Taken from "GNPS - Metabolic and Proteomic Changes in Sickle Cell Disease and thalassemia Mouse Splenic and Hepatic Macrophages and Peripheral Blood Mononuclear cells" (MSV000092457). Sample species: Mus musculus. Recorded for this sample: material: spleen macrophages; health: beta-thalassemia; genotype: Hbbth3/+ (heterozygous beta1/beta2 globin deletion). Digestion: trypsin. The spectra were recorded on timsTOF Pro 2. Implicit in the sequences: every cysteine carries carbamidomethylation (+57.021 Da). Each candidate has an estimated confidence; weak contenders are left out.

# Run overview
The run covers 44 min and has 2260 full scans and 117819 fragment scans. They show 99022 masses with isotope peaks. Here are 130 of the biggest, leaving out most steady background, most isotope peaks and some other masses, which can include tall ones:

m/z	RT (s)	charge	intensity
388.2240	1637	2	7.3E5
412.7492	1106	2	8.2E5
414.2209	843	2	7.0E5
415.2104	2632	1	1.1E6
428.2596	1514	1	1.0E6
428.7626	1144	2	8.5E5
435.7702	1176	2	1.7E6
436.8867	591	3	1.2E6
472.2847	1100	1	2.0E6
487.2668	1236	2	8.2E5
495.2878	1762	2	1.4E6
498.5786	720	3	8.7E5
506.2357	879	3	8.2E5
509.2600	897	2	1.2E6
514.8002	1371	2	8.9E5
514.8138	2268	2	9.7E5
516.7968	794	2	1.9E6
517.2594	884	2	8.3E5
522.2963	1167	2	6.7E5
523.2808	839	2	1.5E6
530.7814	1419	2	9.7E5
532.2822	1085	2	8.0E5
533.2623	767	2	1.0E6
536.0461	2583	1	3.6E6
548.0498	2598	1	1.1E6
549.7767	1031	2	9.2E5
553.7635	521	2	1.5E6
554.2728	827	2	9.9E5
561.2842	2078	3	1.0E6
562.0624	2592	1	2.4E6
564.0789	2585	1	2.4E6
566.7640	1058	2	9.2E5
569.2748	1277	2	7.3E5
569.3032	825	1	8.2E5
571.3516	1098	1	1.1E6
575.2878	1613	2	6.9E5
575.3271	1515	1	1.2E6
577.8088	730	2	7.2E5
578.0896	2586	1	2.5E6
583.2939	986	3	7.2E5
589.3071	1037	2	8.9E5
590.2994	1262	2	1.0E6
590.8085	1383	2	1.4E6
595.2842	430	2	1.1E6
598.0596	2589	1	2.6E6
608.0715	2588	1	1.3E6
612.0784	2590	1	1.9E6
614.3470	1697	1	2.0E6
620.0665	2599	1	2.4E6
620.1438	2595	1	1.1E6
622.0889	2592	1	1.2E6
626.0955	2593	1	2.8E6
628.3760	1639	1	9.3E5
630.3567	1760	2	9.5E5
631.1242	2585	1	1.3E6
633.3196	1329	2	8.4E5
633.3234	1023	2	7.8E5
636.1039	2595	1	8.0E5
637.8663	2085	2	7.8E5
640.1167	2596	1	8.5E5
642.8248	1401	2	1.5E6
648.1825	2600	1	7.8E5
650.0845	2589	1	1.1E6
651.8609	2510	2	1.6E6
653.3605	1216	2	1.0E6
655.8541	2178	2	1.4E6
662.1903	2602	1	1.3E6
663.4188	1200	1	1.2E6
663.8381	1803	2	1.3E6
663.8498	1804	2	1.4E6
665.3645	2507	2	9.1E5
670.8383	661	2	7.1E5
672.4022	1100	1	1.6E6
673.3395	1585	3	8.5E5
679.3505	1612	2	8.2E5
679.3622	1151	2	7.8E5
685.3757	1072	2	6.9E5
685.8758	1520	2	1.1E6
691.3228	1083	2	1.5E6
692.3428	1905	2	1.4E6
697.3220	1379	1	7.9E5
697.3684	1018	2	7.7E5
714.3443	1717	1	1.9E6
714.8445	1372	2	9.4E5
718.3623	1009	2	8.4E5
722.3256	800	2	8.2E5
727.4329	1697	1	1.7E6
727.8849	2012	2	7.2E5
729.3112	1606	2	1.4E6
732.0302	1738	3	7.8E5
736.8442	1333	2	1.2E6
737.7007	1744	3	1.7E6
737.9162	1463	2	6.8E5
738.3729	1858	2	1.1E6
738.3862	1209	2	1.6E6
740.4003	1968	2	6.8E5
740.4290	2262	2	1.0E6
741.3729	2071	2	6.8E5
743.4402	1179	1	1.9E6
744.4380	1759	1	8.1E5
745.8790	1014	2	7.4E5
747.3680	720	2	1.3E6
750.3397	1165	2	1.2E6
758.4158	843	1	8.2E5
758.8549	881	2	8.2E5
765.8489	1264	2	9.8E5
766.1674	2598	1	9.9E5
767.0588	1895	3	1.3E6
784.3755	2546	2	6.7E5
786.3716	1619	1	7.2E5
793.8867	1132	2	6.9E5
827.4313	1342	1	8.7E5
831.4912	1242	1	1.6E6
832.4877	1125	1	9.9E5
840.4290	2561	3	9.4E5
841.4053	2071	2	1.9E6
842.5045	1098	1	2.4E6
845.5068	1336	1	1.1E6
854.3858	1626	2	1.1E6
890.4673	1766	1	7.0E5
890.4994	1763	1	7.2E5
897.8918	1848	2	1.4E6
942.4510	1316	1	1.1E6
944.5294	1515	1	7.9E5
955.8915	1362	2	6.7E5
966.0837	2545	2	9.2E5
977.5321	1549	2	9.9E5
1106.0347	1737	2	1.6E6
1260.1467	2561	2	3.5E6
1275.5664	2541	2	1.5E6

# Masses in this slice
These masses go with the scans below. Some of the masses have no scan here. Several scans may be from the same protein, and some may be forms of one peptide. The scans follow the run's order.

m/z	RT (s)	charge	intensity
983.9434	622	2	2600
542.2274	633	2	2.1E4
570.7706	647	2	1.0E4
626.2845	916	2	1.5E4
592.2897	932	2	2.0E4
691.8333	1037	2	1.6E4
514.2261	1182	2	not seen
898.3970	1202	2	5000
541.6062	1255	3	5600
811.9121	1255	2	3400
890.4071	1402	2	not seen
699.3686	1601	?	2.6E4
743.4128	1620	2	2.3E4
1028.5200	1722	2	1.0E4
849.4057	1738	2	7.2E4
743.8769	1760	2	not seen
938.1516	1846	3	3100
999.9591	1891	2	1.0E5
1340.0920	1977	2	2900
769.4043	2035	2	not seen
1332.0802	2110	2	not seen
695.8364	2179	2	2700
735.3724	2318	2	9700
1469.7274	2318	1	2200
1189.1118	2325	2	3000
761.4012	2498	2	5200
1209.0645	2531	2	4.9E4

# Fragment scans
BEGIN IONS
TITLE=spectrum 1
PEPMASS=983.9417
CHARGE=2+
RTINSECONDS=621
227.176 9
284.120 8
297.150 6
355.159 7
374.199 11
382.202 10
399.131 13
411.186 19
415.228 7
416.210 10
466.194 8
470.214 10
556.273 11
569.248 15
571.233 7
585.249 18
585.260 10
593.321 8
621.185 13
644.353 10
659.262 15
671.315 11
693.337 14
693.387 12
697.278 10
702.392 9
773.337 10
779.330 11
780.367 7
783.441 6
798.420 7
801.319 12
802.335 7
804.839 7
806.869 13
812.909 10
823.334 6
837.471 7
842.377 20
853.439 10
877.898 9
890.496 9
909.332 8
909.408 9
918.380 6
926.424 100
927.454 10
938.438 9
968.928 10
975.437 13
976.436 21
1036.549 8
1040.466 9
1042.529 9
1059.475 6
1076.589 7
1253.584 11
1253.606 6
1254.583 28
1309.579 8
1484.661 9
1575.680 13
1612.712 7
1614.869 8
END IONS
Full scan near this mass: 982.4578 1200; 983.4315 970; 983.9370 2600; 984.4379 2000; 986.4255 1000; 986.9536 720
Rank 1: DPAAETESKEESTEASASK
Conf.: 0.99
From: Signal peptide peptidase (Hm13, Q9D8V0)
Assigned peaks:
  693.34 y7
  780.37 y8
  909.41 y9
  1253.58 y12
  1612.71 y15
  806.87 y15++
  842.38 y16++
  877.90 y17++
  926.42 y18++
  284.12 b3
  355.16 b4
  585.25 b6
  801.32 b8
  1575.68 b15
  374.20 y4-H2O
  466.19 b5-H2O
  779.33 b15-H2O++
  823.33 b16-NH3++
  975.44 precursor-NH3++

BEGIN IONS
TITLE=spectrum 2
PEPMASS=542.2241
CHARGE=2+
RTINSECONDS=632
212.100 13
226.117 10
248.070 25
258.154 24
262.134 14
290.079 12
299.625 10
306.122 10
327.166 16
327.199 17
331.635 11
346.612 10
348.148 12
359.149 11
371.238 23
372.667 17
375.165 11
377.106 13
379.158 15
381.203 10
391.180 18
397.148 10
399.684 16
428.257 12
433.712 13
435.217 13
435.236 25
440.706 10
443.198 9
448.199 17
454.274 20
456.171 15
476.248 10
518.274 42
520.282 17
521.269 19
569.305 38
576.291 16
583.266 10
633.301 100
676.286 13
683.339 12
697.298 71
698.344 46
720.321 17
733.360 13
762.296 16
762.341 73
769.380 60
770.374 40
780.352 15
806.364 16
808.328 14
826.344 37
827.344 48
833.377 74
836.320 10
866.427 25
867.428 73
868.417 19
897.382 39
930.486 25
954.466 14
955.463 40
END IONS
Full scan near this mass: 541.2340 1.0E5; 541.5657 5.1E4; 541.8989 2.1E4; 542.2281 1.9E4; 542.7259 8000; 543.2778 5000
Rank 1: GEAEDM[Oxidation]LM[Oxidation]R
Conf.: 0.90
From: 1-phosphatidylinositol 4,5-bisphosphate phosphodiesterase gamma-2 (Plcg2, Q8CIH5)
Assigned peaks:
  435.24 y3
  697.30 y5
  826.34 y6
  897.38 y7
  762.30 b7
  258.15 y2-CH4SO
  371.24 y3-CH4SO
  518.27 y4-CH4SO
  633.30 y5-CH4SO
  762.34 y6-CH4SO
  808.33 y6-H2O
  833.38 y7-CH4SO

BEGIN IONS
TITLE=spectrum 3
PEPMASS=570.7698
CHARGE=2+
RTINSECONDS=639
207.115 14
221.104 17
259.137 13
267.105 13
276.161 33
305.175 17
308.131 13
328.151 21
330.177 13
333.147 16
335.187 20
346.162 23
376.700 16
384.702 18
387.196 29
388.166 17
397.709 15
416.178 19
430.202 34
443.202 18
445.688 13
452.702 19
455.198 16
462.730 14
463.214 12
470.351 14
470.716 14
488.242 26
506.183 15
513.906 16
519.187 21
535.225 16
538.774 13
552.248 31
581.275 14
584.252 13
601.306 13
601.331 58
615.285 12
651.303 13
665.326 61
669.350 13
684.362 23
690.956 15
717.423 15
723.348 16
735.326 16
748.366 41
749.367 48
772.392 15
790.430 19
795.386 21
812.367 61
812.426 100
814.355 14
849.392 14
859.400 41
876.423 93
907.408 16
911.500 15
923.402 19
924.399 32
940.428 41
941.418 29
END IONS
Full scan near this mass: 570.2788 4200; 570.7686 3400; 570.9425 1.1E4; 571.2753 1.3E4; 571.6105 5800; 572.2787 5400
Rank 1: TVQM[Oxidation]IM[Oxidation]ETR
Conf.: 0.99
From: 1-phosphatidylinositol 4,5-bisphosphate phosphodiesterase gamma-2 (Plcg2, Q8CIH5)
Assigned peaks:
  552.25 y4
  665.33 y5
  812.37 y6
  940.43 y7
  470.72 y7++
  259.14 y2-NH3
  387.20 y3-H2O
  535.23 y4-NH3
  601.33 y5-CH4SO
  748.37 y6-CH4SO
  876.42 y7-CH4SO
  923.40 y7-NH3
  538.77 precursor-CH4SO++

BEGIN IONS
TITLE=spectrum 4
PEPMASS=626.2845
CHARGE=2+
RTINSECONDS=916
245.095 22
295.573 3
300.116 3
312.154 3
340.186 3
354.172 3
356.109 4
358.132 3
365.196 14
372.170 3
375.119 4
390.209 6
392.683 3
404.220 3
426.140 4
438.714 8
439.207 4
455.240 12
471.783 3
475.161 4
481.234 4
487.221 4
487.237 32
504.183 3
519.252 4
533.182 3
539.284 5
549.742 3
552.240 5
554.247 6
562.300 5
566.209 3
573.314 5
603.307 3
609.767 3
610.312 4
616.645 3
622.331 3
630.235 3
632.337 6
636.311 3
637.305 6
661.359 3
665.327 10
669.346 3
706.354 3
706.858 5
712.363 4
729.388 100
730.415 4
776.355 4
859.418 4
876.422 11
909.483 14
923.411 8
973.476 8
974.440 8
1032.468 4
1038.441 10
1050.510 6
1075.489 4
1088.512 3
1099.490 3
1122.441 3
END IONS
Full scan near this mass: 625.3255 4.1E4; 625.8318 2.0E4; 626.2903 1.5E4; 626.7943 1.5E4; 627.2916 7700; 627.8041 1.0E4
Rank 1: YDPM[Oxidation]PLESQR
Conf.: 0.99
From: 1-phosphatidylinositol 4,5-bisphosphate phosphodiesterase gamma-2 (Plcg2, Q8CIH5)
Assigned peaks:
  390.21 y3
  519.25 y4
  632.34 y5
  729.39 y6
  365.20 y6++
  876.42 y7
  438.71 y7++
  973.48 y8
  487.24 y8++
  1088.51 y9
  712.36 y6-NH3
  909.48 y8-CH4SO
  455.24 y8-CH4SO++
  245.10 int. PM[Oxidation]
  340.19 int. PLE
  487.22 int. M[Oxidation]PLE
Probable second peptide in the scan: LTDEEIEM[Oxidation]TR, 2+, precursor 626.79. Ions: y4 552.24, y5 665.33, y7 923.41, y8 1038.44

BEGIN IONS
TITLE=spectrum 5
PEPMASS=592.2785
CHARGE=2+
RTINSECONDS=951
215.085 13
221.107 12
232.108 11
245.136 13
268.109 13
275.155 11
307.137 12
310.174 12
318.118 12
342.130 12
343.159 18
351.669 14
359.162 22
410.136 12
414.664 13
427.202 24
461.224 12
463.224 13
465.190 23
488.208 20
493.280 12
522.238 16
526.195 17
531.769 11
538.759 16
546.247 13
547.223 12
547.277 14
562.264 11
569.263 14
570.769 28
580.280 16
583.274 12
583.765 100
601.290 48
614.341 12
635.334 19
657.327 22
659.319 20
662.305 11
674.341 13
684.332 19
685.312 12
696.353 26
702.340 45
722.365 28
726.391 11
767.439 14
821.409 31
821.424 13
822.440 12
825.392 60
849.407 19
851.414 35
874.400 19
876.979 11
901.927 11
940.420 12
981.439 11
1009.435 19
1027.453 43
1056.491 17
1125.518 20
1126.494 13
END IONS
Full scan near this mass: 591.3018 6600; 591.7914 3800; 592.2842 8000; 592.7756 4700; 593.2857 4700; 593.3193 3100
Rank 1: RSDELTFCR
Conf.: 0.99
From: 1-phosphatidylinositol 4,5-bisphosphate phosphodiesterase gamma-2 (Plcg2, Q8CIH5)
Assigned peaks:
  583.27 y4
  696.35 y5
  825.39 y6
  940.42 y7
  1027.45 y8
  359.16 b3
  488.21 b4
  601.29 b5
  702.34 b6
  351.67 b6++
  849.41 b7
  1009.44 b8
  318.12 y2-NH3
  465.19 y3-NH3
  684.33 b6-H2O
  685.31 b6-NH3
  343.16 b6-NH3++
  674.34 a6
  821.41 a7
  981.44 a8
  583.77 precursor-NH3++
  522.24 int. LTFC

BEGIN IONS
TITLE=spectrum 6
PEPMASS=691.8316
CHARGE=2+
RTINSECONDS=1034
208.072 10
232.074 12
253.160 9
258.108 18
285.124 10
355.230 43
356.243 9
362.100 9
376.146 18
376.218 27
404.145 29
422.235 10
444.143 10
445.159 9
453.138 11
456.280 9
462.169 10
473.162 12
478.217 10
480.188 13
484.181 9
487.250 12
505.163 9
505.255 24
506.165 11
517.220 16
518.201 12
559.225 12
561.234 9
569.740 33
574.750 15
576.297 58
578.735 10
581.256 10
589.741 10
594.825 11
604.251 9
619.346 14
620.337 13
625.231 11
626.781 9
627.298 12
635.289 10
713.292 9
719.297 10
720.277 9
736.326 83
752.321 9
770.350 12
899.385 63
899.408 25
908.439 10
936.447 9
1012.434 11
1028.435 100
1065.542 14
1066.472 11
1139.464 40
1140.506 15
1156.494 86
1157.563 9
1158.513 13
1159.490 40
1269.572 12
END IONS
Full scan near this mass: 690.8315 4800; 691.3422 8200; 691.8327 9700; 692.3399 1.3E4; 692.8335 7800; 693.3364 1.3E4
Rank 1: LLQEYCAETGAK
Conf.: 0.99
From: 1-phosphatidylinositol 4,5-bisphosphate phosphodiesterase gamma-2 (Plcg2, Q8CIH5)
Assigned peaks:
  376.22 y4
  505.26 y5
  576.30 y6
  736.33 y7
  899.39 y8
  1028.44 y9
  1156.49 y10
  1269.57 y11
  635.29 y11++
  355.23 b3
  487.25 y5-H2O
  719.30 y7-NH3
  1139.46 y10-NH3
  569.74 y10-H2O++
  626.78 y11-NH3++
  232.07 int. CA
  258.11 int. QE

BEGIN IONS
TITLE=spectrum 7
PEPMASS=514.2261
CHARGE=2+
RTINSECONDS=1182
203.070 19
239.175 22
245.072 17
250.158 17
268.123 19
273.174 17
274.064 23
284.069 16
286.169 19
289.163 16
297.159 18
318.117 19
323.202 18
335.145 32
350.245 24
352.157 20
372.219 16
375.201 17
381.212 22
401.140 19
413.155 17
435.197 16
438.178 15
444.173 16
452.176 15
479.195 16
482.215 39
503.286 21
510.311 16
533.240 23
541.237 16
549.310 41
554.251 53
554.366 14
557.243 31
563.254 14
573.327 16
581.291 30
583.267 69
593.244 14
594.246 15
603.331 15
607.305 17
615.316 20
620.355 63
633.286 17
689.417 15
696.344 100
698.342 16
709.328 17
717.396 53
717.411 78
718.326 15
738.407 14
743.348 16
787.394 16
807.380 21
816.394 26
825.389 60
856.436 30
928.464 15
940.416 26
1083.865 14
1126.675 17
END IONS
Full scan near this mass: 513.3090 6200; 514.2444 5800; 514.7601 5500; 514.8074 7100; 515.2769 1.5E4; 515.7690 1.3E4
Against scan 5, this peptide measures about 156.10 Da lighter. The peaks in common include scan 5's y4, y5, y6 and y7.
Rank 1: SDELTFCR
Conf.: 0.99
From: 1-phosphatidylinositol 4,5-bisphosphate phosphodiesterase gamma-2 (Plcg2, Q8CIH5)
Assigned peaks:
  335.15 y2
  482.22 y3
  583.27 y4
  696.34 y5
  825.39 y6
  940.42 y7
  203.07 b2
  318.12 y2-NH3
  807.38 y6-H2O

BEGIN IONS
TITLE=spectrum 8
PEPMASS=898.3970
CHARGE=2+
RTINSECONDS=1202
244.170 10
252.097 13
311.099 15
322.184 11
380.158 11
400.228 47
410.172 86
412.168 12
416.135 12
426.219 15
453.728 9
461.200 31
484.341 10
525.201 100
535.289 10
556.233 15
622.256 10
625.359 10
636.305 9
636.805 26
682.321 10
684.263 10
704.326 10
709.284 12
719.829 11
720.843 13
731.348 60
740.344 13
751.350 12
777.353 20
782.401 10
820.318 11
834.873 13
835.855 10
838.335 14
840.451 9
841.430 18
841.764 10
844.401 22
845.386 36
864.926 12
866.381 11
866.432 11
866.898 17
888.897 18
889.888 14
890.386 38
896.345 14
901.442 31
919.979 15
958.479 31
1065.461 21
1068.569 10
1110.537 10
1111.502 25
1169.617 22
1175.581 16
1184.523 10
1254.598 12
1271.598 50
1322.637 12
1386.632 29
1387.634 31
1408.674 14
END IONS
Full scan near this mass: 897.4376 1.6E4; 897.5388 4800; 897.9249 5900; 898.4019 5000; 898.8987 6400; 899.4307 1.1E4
Rank 1: M[Oxidation]YVDPSEINPSM[Oxidation]PQR
Conf.: 0.99
From: 1-phosphatidylinositol 4,5-bisphosphate phosphodiesterase gamma-2 (Plcg2, Q8CIH5)
Assigned peaks:
  400.23 y3
  731.35 y6
  845.39 y7
  958.48 y8
  1271.60 y11
  636.31 y11++
  1386.63 y12
  410.17 b3
  525.20 b4
  622.26 b5
  709.28 b6
  838.34 b7
  1065.46 b9
  1254.60 y11-NH3
  1322.64 y12-CH4SO
  461.20 b4-CH4SO
  820.32 b7-H2O
  889.89 precursor-NH3++
  1387.63 y12 M+1

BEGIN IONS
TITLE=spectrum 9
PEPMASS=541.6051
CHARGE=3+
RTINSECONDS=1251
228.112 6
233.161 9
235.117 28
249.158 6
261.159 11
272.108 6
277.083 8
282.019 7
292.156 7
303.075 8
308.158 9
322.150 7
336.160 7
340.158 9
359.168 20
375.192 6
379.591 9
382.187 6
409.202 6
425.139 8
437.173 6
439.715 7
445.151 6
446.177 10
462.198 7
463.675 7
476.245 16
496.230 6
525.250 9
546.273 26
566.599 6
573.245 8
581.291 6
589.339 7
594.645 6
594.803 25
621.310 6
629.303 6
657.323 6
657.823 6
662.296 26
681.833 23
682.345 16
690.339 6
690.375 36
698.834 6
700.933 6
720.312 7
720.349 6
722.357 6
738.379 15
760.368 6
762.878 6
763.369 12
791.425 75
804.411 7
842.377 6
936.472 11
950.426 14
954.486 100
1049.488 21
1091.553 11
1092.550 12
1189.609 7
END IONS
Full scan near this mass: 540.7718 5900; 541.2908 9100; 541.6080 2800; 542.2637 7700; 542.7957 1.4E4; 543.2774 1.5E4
Rank 1: FLSSPHYTTLTEAR
Conf.: 0.99
From: Alpha-mannosidase 2 (Man2a1, P27046)
Assigned peaks:
  375.19 y3
  476.25 y4
  690.38 y6
  791.43 y7
  954.49 y8
  1091.55 y9
  546.27 y9++
  594.80 y10++
  681.83 y12++
  738.38 y13++
  261.16 b2
  936.47 y8-H2O
  233.16 a2
  235.12 int. PH
  322.15 int. SPH
  1092.55 y9 M+1

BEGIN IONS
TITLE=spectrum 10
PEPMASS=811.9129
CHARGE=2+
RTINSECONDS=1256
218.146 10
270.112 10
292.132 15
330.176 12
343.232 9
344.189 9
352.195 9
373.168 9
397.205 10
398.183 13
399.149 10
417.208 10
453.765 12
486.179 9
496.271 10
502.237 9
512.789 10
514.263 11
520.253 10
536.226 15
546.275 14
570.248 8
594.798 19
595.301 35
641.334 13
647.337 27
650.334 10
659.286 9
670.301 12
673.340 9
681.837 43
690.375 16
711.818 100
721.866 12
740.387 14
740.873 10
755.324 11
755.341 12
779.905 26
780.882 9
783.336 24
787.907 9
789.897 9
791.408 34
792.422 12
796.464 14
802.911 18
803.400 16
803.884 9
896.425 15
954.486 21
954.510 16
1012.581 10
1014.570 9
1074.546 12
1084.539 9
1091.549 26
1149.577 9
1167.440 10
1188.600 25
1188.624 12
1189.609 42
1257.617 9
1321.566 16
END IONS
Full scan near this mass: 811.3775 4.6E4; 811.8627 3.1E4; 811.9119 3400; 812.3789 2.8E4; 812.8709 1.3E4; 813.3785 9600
Same neutral mass as scan 9, in a different charge state and at about the same time. Shared peaks include scan 9's y6, y8, y9, y9++, y10++ and y12++.
Rank 1: FLSSPHYTTLTEAR
Conf.: 0.90
From: Alpha-mannosidase 2 (Man2a1, P27046)
Assigned peaks:
  690.38 y6
  954.49 y8
  1091.55 y9
  546.28 y9++
  1188.60 y10
  594.80 y10++
  681.84 y12++
  673.34 y6-NH3
  1257.62 y11-H2O
  330.18 b3-H2O
  417.21 b4-H2O
  514.26 b5-H2O
  802.91 precursor-H2O++
  803.40 precursor-NH3++
  398.18 int. PHY

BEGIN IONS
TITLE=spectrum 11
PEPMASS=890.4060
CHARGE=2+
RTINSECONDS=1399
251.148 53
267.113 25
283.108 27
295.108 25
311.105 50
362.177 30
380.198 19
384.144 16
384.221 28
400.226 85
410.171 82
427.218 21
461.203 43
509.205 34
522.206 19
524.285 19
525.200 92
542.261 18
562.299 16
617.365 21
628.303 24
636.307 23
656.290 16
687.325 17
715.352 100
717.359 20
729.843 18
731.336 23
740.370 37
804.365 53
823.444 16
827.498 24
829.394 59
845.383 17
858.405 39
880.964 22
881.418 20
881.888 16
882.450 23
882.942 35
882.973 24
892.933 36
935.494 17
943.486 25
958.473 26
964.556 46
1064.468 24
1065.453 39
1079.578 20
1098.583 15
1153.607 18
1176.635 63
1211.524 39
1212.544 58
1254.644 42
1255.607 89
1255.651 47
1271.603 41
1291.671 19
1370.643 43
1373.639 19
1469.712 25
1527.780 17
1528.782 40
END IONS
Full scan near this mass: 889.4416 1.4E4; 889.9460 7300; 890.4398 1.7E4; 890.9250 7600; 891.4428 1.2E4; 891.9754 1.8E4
Relative to scan 8, the neutral mass is about 15.98 Da lighter. The peaks in common include scan 8's b3, b4, b9 and y3. Shifted by that mass, divided by the ion's charge: that scan's y6 to 715.35, y7 to 829.39, y11 to 1255.61, y11++ to 628.30, y12 to 1370.64.
Rank 1: M[Oxidation]YVDPSEINPSMPQR
Conf.: 0.90
From: 1-phosphatidylinositol 4,5-bisphosphate phosphodiesterase gamma-2 (Plcg2, Q8CIH5)
Assigned peaks:
  400.23 y3
  715.35 y6
  829.39 y7
  1255.61 y11
  628.30 y11++
  1370.64 y12
  1469.71 y13
  311.11 b2
  410.17 b3
  525.20 b4
  1065.45 b9
  461.20 b4-CH4SO
  283.11 a2
  858.41 precursor-CH4SO++
  881.89 precursor-NH3++
  427.22 int. PSEI

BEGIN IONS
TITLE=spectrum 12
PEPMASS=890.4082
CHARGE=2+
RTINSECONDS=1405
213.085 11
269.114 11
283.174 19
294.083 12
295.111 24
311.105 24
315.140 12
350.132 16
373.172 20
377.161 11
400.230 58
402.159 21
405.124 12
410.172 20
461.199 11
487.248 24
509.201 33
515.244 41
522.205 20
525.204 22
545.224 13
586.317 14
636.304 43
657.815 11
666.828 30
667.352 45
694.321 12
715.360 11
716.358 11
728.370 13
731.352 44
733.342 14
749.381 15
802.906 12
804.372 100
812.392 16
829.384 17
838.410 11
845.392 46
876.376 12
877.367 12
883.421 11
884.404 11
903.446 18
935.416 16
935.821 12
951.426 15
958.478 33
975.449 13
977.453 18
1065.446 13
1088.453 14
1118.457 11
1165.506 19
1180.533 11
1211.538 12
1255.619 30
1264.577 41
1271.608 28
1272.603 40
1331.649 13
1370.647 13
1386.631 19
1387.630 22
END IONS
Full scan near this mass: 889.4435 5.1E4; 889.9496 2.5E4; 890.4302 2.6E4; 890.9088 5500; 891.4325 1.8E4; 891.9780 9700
Against scan 8, the neutral mass is about 15.98 Da lighter. Shared peaks include scan 8's y3, y6, y7, y8, y11, y11++ and y12.
Rank 1: MYVDPSEINPSM[Oxidation]PQR
Conf.: 0.99
From: 1-phosphatidylinositol 4,5-bisphosphate phosphodiesterase gamma-2 (Plcg2, Q8CIH5)
Assigned peaks:
  400.23 y3
  731.35 y6
  845.39 y7
  958.48 y8
  1271.61 y11
  636.30 y11++
  1386.63 y12
  295.11 b2
  509.20 b4
  935.42 b8
  667.35 y6-CH4SO
  1272.60 y11 M+1
  1387.63 y12 M+1

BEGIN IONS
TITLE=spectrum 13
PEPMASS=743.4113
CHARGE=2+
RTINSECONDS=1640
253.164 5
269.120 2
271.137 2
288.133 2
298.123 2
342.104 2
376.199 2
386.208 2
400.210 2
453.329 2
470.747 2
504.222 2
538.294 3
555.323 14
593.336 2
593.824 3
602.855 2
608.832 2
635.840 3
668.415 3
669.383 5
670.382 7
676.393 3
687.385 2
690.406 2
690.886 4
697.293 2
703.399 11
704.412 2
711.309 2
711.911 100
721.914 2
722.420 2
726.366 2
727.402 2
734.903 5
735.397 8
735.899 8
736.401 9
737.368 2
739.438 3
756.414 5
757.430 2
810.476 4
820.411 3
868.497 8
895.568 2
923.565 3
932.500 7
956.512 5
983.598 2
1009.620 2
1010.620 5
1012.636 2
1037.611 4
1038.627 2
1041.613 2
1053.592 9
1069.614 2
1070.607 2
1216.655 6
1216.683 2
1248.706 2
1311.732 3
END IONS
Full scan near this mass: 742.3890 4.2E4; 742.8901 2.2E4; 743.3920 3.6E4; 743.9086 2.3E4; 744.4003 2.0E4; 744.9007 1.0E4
Rank 1: LRYPVTPELLER
Conf.: 0.90
From: 1-phosphatidylinositol 4,5-bisphosphate phosphodiesterase gamma-2 (Plcg2, Q8CIH5)
Assigned peaks:
  756.41 y6
  1053.59 y9
  1216.66 y10
  608.83 y10++
  956.51 b8
  1069.61 b9
  1311.73 b11
  253.16 b2-NH3
  1041.61 a9
  734.90 precursor-NH3++
Probable second peptide in the scan: RIGLDLAALNM[Oxidation]QR, 2+, precursor 743.91. Ions: b5 555.32, b8 810.48, b9 923.57, y8 932.50, b10 1037.61

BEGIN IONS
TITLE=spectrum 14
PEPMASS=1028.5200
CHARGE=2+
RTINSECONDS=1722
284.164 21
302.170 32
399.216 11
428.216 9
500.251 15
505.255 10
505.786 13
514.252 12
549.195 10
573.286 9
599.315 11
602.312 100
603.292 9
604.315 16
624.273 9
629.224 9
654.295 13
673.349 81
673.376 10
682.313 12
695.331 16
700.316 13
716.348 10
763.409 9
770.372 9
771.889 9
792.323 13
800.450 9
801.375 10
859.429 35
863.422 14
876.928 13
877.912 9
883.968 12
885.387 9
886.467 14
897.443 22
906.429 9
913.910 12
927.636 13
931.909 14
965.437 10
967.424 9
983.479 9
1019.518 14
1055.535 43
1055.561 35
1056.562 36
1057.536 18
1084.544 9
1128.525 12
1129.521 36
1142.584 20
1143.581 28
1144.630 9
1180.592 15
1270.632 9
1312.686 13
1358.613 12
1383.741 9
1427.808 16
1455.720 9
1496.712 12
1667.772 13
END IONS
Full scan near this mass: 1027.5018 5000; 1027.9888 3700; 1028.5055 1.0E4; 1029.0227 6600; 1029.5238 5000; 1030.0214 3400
Rank 1: TTVVNDNGLSPVWAPTQEK
Conf.: 0.99
From: 1-phosphatidylinositol 4,5-bisphosphate phosphodiesterase gamma-2 (Plcg2, Q8CIH5)
Assigned peaks:
  505.26 y4
  602.31 y5
  673.35 y6
  859.43 y7
  1142.58 y10
  1312.69 y12
  302.17 b3
  801.38 b8
  983.48 b10-H2O
  1019.52 precursor-H2O++
  428.22 int. VVND
  1143.58 y10 M+1

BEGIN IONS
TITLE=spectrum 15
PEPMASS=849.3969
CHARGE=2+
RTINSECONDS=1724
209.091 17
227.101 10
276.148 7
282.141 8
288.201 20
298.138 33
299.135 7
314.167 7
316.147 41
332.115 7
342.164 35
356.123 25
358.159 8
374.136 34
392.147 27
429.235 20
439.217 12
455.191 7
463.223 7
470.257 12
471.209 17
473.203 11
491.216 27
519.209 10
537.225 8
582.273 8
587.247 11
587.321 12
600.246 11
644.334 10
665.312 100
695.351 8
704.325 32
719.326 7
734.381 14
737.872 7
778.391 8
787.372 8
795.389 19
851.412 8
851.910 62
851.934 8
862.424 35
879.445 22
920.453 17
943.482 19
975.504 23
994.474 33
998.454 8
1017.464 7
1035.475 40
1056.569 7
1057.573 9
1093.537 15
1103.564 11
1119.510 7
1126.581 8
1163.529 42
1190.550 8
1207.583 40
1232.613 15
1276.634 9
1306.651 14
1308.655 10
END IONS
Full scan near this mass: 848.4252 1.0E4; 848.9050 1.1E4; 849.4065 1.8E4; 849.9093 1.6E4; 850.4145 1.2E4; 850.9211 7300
Rank 1: [Acetyl]-TTM[Oxidation]VNVDTLPEYEK
Conf.: 0.99
From: 1-phosphatidylinositol 4,5-bisphosphate phosphodiesterase gamma-2 (Plcg2, Q8CIH5)
Assigned peaks:
  439.22 y3
  665.31 y5
  778.39 y6
  879.45 y7
  994.47 y8
  1093.54 y9
  1207.58 y10
  1306.65 y11
  392.15 b3
  491.22 b4
  704.33 b6
  862.42 y7-NH3
  1190.55 y10-NH3
  227.10 b2-H2O
  374.14 b3-H2O
  473.20 b4-H2O
  587.25 b5-H2O
  463.22 a4
  298.14 int. VDT-H2O
  316.15 int. VDT
  429.24 int. VDTL
  519.21 int. PEYE

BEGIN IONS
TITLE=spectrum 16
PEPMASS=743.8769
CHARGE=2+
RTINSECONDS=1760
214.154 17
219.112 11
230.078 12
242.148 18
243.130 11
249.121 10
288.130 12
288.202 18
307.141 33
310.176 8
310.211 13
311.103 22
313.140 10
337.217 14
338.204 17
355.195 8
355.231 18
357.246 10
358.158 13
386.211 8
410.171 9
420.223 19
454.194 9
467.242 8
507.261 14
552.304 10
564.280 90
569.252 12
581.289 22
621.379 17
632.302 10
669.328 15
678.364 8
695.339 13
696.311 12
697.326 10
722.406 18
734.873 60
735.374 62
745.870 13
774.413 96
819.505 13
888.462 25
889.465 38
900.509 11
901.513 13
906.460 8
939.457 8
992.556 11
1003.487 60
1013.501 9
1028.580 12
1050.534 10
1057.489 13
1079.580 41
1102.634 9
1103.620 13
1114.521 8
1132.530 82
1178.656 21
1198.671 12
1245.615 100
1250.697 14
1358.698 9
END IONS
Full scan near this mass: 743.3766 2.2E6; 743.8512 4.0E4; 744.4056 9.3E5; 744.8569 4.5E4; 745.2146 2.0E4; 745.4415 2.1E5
Rank 1: QIIEDNPLGSLCK
Conf.: 0.99
From: 1-phosphatidylinositol 4,5-bisphosphate phosphodiesterase gamma-2 (Plcg2, Q8CIH5)
Assigned peaks:
  307.14 y2
  420.22 y3
  507.26 y4
  564.28 y5
  774.41 y7
  888.46 y8
  1003.49 y9
  1132.53 y10
  1245.62 y11
  1358.70 y12
  242.15 b2
  355.23 b3
  1114.52 y10-H2O
  337.22 b3-H2O
  338.20 b3-NH3
  467.24 b4-NH3
  581.29 b5-H2O
  695.34 b6-H2O
  696.31 b6-NH3
  906.46 b8-NH3
  214.15 a2
  734.87 precursor-H2O++
  735.37 precursor-NH3++
  230.08 int. DN
  355.20 int. PLGS
  358.16 int. IED

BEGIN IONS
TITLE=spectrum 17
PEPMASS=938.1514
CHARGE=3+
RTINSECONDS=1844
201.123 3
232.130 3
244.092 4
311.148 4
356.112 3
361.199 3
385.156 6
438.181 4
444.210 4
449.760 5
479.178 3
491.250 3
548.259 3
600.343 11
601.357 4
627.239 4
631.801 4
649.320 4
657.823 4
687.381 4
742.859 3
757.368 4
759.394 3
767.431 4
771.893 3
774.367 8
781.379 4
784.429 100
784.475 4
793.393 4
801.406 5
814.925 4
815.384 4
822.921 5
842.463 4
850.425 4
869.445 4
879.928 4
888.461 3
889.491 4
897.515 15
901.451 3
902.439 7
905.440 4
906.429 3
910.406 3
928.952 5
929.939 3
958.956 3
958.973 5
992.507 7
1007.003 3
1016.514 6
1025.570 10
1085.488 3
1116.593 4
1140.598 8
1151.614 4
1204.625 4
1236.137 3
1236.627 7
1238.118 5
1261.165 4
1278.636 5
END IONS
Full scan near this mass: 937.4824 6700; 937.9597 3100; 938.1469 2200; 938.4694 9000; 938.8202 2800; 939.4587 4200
Rank 1: EVLGDM[Oxidation]LLTKPTEASADQLPSPSQLR
Conf.: 0.90
From: 1-phosphatidylinositol 4,5-bisphosphate phosphodiesterase gamma-2 (Plcg2, Q8CIH5)
Assigned peaks:
  600.34 y5
  687.38 y6
  784.43 y7
  897.52 y8
  1025.57 y9
  1140.60 y10
  774.37 b7
  1116.59 b10
  801.41 b15++
  869.45 b8-H2O
  201.12 a2
  244.09 int. DQ

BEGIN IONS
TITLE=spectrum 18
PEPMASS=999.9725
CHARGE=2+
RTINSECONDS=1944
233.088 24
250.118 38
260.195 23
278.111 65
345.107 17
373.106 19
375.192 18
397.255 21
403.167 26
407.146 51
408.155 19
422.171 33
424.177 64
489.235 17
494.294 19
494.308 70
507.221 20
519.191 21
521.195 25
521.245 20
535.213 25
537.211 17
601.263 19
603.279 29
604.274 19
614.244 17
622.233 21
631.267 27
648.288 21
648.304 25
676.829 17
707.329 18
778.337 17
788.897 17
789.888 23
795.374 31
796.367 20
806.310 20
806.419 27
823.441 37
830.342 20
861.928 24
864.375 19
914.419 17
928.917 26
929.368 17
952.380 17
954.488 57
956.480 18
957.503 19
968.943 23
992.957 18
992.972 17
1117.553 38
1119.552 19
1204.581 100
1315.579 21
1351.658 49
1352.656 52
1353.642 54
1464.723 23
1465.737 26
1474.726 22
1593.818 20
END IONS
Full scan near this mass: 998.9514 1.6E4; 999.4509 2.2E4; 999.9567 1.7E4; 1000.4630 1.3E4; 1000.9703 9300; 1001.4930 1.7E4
Rank 1: NYEQLFSYMNSQPHLK
Conf.: 0.99
From: Alpha-mannosidase 2 (Man2a1, P27046)
Assigned peaks:
  260.20 y2
  397.26 y3
  494.31 y4
  823.44 y7
  954.49 y8
  1117.55 y9
  1204.58 y10
  1351.66 y11
  1464.72 y12
  278.11 b2
  535.21 b4
  648.30 b5
  795.37 b6
  806.42 y7-NH3
  631.27 b5-NH3
  778.34 b6-NH3
  864.38 b7-H2O
  250.12 a2
  507.22 a4
  1352.66 y11 M+1
  1465.74 y12 M+1

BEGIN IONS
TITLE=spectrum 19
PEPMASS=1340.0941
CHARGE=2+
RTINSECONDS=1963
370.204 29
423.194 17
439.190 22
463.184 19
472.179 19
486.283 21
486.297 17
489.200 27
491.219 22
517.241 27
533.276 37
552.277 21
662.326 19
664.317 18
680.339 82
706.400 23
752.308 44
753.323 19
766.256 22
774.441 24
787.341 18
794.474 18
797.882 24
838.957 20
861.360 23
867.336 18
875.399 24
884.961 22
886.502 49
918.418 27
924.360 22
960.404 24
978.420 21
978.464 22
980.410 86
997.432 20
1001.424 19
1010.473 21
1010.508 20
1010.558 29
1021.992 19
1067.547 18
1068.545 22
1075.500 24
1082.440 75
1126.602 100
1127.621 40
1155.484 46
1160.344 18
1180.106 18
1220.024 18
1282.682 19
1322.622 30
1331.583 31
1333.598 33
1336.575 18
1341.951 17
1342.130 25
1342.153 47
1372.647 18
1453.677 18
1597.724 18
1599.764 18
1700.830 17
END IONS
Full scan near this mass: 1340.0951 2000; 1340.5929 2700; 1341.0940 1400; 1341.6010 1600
Rank 1: IQQYFPSNYVEDISAGDAEEM[Oxidation]EK
Conf.: 0.90
From: 1-phosphatidylinositol 4,5-bisphosphate phosphodiesterase gamma-2 (Plcg2, Q8CIH5)
Assigned peaks:
  423.19 y3
  752.31 y6
  867.34 y7
  924.36 y8
  1082.44 y10
  1155.48 y20++
  370.20 b3
  533.28 b4
  680.34 b5
  978.46 b8
  1597.72 b13
  662.33 b5-H2O
  1331.58 precursor-NH3++

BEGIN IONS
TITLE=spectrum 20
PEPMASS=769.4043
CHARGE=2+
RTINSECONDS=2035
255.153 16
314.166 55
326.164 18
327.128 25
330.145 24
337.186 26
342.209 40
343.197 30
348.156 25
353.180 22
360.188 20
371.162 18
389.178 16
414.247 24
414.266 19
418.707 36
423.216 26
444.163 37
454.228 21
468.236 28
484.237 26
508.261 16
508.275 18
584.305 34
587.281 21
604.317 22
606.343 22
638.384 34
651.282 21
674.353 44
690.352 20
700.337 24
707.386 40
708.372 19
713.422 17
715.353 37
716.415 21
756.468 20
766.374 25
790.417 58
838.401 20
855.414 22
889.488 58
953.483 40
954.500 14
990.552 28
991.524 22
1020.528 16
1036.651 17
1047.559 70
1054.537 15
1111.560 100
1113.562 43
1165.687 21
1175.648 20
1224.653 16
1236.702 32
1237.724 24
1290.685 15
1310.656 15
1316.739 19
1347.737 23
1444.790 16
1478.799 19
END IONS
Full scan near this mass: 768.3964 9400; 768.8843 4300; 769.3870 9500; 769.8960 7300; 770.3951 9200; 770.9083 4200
Rank 1: ALELGTVM[Oxidation]TVFNAR
Conf.: 0.90
From: 1-phosphatidylinositol 4,5-bisphosphate phosphodiesterase gamma-2 (Plcg2, Q8CIH5)
Assigned peaks:
  606.34 y5
  707.39 y6
  953.48 y8
  1054.54 y9
  1111.56 y10
  1224.65 y11
  314.17 b3
  690.35 y6-NH3
  418.71 y7-H2O++
  889.49 y8-CH4SO
  468.24 y8-H2O++
  1047.56 y10-CH4SO
  604.32 y11-NH3++

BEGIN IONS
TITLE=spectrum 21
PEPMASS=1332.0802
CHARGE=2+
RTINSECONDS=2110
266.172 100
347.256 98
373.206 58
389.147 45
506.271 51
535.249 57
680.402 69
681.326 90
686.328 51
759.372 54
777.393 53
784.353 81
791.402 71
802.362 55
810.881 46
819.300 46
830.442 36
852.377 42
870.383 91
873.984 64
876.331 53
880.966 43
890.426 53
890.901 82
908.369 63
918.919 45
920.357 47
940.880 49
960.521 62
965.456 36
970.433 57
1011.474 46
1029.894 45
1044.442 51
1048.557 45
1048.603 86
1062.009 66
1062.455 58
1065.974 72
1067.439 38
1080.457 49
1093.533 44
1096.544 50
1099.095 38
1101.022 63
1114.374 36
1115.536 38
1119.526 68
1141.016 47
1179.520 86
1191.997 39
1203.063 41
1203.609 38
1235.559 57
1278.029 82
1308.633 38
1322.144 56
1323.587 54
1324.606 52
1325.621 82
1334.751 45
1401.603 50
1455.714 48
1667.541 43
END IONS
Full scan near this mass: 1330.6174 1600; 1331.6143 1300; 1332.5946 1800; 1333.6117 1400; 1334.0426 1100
Rank 1: IQQYFPSNYVEDISAGDAEEMEK
Conf.: 0.60
From: 1-phosphatidylinositol 4,5-bisphosphate phosphodiesterase gamma-2 (Plcg2, Q8CIH5), if the peptide is right
Assigned peaks:
  908.37 y8
  1179.52 y11
  1065.97 y19++
  777.39 b6
  759.37 b6-H2O
  1323.59 precursor-NH3++

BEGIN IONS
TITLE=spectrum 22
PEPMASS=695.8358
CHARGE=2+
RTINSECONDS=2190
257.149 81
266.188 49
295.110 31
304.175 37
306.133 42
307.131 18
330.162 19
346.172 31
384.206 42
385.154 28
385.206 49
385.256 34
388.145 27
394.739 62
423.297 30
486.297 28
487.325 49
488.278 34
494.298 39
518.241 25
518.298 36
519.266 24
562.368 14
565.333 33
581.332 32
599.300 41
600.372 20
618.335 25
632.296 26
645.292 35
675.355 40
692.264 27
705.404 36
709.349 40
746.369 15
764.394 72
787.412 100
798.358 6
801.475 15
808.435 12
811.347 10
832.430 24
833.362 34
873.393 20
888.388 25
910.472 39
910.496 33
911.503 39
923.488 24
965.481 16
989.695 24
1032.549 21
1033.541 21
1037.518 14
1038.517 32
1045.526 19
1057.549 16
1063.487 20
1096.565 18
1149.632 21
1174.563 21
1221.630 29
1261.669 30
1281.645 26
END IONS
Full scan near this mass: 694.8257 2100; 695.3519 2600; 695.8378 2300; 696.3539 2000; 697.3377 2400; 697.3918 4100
Rank 1: FM[Oxidation]WSEISYLAK
Conf.: 0.90
From: Alpha-mannosidase 2 (Man2a1, P27046)
Assigned peaks:
  494.30 y4
  581.33 y5
  910.50 y8
  1096.57 y9
  295.11 b2

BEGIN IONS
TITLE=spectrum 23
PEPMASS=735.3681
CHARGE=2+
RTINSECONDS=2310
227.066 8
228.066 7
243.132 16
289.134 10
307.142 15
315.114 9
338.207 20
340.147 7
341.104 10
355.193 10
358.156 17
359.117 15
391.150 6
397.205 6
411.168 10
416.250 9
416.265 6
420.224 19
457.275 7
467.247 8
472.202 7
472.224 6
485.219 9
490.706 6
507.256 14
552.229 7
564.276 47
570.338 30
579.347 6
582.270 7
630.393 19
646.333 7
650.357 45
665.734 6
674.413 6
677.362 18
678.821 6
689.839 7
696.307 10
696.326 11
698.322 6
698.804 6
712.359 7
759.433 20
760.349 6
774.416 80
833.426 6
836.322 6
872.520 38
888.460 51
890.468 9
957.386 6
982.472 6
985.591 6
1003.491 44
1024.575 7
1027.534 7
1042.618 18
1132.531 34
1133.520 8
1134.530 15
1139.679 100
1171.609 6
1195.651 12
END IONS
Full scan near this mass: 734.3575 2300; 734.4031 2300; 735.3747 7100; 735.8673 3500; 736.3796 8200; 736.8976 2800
Against scan 16, this peptide measures about 17.02 Da lighter. Shared peaks include that scan's y2, y3, y4, y5, y7, y8, y9 and y10. Moved by the same mass: scan 16's b3 to 338.21.
Rank 1: [Gln->pyro-Glu]-QIIEDNPLGSLCK
Conf.: 0.99
From: 1-phosphatidylinositol 4,5-bisphosphate phosphodiesterase gamma-2 (Plcg2, Q8CIH5)
Assigned peaks:
  307.14 y2
  420.22 y3
  507.26 y4
  564.28 y5
  677.36 y6
  774.42 y7
  888.46 y8
  1003.49 y9
  1132.53 y10
  338.21 b3
  467.25 b4
  582.27 b5
  696.33 b6
  289.13 y2-H2O
  340.15 int. IED-H2O
  358.16 int. IED
  359.12 int. EDN
  472.20 int. IEDN

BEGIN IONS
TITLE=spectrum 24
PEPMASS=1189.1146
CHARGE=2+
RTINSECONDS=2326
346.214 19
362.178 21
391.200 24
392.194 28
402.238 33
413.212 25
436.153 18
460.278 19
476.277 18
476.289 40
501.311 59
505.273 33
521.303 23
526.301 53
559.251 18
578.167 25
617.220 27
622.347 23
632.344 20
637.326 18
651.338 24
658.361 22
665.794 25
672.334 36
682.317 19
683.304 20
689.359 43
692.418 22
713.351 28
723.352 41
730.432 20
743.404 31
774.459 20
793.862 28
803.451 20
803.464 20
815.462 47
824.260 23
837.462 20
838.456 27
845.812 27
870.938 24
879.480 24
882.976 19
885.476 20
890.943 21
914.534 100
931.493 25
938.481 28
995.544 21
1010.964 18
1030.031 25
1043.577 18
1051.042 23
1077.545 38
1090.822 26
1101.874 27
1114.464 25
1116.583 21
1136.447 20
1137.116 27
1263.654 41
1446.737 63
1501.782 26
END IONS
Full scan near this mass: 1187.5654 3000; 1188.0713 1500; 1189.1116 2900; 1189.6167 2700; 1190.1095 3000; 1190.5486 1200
Rank 1: LYNIQGIEGQSMEVSNIVNIR
Conf.: 0.99
From: Alpha-mannosidase 2 (Man2a1, P27046)
Assigned peaks:
  402.24 y3
  501.31 y4
  815.46 y7
  914.53 y8
  1043.58 y9
  1446.74 y13
  1051.04 y19++
  391.20 b3
  632.34 b5
  689.36 b6
  931.49 b8
  1116.58 b10
  672.33 b6-NH3
  413.21 int. NIQG

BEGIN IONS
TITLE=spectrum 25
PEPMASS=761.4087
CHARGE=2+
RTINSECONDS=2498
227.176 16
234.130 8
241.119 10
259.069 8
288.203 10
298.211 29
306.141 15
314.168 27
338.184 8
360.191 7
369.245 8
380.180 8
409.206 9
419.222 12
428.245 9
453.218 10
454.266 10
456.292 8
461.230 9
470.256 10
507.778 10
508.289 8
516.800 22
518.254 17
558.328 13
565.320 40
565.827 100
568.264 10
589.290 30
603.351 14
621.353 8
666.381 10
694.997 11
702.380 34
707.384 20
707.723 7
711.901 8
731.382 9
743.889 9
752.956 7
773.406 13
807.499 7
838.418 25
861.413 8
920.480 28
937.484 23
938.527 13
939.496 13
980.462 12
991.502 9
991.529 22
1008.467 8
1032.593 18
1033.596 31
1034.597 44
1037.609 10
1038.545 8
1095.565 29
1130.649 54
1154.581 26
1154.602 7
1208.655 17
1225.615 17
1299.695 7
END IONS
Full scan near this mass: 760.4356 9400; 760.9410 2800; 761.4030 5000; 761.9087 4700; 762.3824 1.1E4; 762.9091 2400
Compared with scan 20, the neutral mass is about 15.99 Da lighter. The peaks in common include scan 20's b3 and y6. Moved by the same mass: scan 20's y8 to 937.48, y9 to 1038.55, y10 to 1095.57, y11 to 1208.66.
Rank 1: ALELGTVMTVFNAR
Conf.: 0.90
From: 1-phosphatidylinositol 4,5-bisphosphate phosphodiesterase gamma-2 (Plcg2, Q8CIH5)
Assigned peaks:
  707.38 y6
  838.42 y7
  937.48 y8
  1038.55 y9
  1095.57 y10
  1208.66 y11
  314.17 b3
  920.48 y8-NH3
  666.38 b7-H2O

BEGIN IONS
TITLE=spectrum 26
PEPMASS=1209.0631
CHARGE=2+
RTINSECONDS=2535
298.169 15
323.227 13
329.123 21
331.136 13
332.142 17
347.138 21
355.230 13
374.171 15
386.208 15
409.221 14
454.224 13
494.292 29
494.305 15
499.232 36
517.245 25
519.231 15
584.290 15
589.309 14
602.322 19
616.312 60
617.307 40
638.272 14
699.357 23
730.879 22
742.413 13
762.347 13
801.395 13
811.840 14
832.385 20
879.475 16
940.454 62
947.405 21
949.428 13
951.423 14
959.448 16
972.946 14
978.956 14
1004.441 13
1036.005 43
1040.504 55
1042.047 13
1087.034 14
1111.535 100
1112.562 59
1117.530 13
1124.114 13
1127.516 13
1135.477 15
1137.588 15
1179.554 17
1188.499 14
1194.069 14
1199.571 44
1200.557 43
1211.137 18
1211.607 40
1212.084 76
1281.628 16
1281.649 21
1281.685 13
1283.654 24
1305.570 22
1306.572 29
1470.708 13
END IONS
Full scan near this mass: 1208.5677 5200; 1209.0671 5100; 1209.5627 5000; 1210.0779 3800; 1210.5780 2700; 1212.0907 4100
Rank 1: unassigned
Several fragments fit a peptide of similar m/z: VSCLGVTDDGMAVATGSWDSFLK, 2+, precursor 1208.56. Ions: b3 347.14, b5 517.25, b6 616.31, b8 832.39, b10 1004.44, y9 1040.50, y10 1111.54, b11 1135.48, y12 1281.65

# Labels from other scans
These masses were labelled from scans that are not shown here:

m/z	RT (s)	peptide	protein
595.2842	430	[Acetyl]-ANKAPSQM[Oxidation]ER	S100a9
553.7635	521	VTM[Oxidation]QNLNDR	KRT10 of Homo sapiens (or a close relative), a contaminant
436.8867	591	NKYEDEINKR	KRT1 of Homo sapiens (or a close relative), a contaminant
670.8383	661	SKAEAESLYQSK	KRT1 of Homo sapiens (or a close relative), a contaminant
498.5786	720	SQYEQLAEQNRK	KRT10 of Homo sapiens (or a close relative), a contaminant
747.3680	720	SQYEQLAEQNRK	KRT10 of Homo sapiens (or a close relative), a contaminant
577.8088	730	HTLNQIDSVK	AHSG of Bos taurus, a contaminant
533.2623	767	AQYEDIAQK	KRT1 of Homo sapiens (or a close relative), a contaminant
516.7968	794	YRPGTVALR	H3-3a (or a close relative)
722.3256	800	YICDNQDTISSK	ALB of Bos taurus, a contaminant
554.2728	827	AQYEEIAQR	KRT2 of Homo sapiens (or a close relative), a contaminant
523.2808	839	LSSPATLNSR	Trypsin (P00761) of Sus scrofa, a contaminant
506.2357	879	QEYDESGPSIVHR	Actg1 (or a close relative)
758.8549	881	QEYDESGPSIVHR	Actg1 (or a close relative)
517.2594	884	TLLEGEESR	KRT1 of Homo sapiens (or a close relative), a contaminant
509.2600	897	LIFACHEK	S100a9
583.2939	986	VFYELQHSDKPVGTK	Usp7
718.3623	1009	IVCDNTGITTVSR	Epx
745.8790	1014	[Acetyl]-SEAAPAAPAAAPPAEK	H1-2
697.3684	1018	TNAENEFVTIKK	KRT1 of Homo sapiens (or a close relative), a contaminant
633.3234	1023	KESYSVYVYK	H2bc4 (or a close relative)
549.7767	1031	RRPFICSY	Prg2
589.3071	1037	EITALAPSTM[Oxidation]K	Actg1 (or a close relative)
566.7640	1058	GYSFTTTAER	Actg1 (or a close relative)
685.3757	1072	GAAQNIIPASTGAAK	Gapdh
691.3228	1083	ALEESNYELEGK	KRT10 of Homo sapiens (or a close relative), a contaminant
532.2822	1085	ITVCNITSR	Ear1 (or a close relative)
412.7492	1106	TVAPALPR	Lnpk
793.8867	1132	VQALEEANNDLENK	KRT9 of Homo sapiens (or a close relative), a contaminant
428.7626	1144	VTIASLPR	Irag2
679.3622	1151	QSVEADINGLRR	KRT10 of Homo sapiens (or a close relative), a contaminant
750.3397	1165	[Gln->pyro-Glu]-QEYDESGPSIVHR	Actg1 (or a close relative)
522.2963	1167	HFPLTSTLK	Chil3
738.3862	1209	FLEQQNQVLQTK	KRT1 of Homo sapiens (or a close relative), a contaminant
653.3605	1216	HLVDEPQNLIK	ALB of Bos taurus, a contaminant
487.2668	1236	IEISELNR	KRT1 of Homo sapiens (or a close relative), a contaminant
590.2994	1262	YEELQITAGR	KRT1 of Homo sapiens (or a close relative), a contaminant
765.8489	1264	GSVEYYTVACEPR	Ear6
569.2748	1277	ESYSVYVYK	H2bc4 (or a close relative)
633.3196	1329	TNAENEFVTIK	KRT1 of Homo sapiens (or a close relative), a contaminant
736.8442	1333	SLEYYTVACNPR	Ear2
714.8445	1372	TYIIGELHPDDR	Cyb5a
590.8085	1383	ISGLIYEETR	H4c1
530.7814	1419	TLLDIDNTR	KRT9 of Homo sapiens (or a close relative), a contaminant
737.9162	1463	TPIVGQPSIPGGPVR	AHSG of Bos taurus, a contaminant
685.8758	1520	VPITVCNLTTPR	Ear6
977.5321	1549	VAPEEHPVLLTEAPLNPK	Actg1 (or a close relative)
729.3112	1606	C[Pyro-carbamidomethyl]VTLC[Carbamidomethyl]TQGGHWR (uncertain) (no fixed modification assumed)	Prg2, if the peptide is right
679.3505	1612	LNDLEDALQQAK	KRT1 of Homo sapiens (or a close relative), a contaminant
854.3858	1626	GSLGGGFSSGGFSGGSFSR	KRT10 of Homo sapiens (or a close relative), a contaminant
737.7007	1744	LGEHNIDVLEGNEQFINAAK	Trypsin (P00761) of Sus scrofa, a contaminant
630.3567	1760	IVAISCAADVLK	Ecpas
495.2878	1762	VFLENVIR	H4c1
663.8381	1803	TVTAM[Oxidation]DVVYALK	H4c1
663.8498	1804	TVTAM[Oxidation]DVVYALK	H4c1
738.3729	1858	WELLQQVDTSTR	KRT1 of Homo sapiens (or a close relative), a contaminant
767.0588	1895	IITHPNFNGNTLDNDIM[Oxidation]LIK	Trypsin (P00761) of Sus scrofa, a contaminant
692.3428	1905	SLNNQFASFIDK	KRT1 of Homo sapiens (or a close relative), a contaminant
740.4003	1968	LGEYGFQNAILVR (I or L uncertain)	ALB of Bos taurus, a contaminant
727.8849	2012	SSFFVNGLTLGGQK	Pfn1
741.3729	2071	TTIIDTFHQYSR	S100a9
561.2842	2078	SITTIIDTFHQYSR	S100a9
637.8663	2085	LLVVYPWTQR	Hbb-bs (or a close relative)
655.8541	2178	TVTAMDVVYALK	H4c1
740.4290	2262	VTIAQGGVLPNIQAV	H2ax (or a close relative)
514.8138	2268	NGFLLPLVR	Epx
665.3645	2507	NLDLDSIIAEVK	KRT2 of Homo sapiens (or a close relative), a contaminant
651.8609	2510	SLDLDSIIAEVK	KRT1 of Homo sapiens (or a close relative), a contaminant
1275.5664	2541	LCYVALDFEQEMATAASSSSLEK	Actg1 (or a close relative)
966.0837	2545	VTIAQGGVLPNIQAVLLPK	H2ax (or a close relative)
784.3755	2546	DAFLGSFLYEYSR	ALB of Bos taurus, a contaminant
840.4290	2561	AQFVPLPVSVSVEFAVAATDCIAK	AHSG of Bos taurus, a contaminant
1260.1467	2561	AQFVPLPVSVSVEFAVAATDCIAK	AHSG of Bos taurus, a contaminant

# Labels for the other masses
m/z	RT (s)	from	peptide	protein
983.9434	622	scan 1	DPAAETESKEESTEASASK	Hm13
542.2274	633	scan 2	GEAEDM[Oxidation]LM[Oxidation]R	Plcg2
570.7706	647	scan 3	TVQM[Oxidation]IM[Oxidation]ETR	Plcg2
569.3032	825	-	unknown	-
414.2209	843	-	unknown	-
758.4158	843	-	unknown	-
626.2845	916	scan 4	YDPM[Oxidation]PLESQR	Plcg2
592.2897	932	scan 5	RSDELTFCR	Plcg2
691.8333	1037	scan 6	LLQEYCAETGAK	Plcg2
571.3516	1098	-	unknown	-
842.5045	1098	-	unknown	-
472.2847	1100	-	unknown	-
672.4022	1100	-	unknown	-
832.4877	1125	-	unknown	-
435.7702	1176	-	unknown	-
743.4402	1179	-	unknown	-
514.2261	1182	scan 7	SDELTFCR	Plcg2
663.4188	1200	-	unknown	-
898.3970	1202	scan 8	M[Oxidation]YVDPSEINPSM[Oxidation]PQR	Plcg2
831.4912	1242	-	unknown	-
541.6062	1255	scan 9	FLSSPHYTTLTEAR	Man2a1
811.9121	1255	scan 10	FLSSPHYTTLTEAR	Man2a1
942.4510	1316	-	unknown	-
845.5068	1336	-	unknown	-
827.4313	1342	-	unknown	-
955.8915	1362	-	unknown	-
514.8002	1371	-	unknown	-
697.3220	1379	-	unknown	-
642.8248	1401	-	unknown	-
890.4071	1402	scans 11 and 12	MYVDPSEINPSM[Oxidation]PQR	Plcg2
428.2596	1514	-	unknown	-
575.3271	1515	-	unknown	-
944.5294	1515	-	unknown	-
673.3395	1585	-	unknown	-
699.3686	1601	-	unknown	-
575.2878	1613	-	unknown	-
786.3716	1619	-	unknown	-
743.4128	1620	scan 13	LRYPVTPELLER	Plcg2
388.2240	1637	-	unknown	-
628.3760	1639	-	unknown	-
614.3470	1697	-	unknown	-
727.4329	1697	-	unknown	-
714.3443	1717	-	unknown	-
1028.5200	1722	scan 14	TTVVNDNGLSPVWAPTQEK	Plcg2
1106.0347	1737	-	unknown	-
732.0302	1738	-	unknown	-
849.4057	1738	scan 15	[Acetyl]-TTM[Oxidation]VNVDTLPEYEK	Plcg2
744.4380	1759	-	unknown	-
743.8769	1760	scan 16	QIIEDNPLGSLCK	Plcg2
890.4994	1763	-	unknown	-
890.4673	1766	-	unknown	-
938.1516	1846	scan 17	EVLGDM[Oxidation]LLTKPTEASADQLPSPSQLR	Plcg2
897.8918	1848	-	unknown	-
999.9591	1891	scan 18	NYEQLFSYMNSQPHLK	Man2a1
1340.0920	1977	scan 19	IQQYFPSNYVEDISAGDAEEM[Oxidation]EK	Plcg2
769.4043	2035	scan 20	ALELGTVM[Oxidation]TVFNAR	Plcg2
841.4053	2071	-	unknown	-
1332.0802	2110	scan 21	IQQYFPSNYVEDISAGDAEEMEK (uncertain)	Plcg2, if the peptide is right
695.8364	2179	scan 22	FM[Oxidation]WSEISYLAK	Man2a1
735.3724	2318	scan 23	[Gln->pyro-Glu]-QIIEDNPLGSLCK	Plcg2
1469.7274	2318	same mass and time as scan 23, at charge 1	[Gln->pyro-Glu]-QIIEDNPLGSLCK	Plcg2
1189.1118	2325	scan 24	LYNIQGIEGQSMEVSNIVNIR	Man2a1
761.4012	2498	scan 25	ALELGTVMTVFNAR	Plcg2
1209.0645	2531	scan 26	unknown	-
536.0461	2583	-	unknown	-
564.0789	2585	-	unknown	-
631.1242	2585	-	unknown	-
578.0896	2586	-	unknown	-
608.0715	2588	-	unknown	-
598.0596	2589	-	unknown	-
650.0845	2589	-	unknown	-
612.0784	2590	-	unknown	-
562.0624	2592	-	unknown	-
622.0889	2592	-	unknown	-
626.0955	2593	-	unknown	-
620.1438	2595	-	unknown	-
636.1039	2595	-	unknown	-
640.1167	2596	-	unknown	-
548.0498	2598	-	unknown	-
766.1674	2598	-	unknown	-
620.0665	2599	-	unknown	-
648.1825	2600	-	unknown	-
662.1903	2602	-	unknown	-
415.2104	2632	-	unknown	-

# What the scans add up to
- Scans 2, 3, 4, 5, 6, 7, 8, 11, 12, 13, 14, 15, 16, 17, 19, 20, 23 and 25: 14 peptides of 1-phosphatidylinositol 4,5-bisphosphate phosphodiesterase gamma-2 (Plcg2, Q8CIH5). These scans cover residues 2-15, 21-34, 42-50, 423-448, 546-557, 654-662, 731-742, 758-772, 784-792, 815-850, 1048-1057 and 1101-1119 of its 1265 residues. Scan 21 may belong here too.
- Scans 9, 10, 18, 22 and 24: 4 peptides of Alpha-mannosidase 2 (Man2a1, P27046). These scans cover residues 210-220, 440-455, 546-559 and 852-872 of its 1150 residues.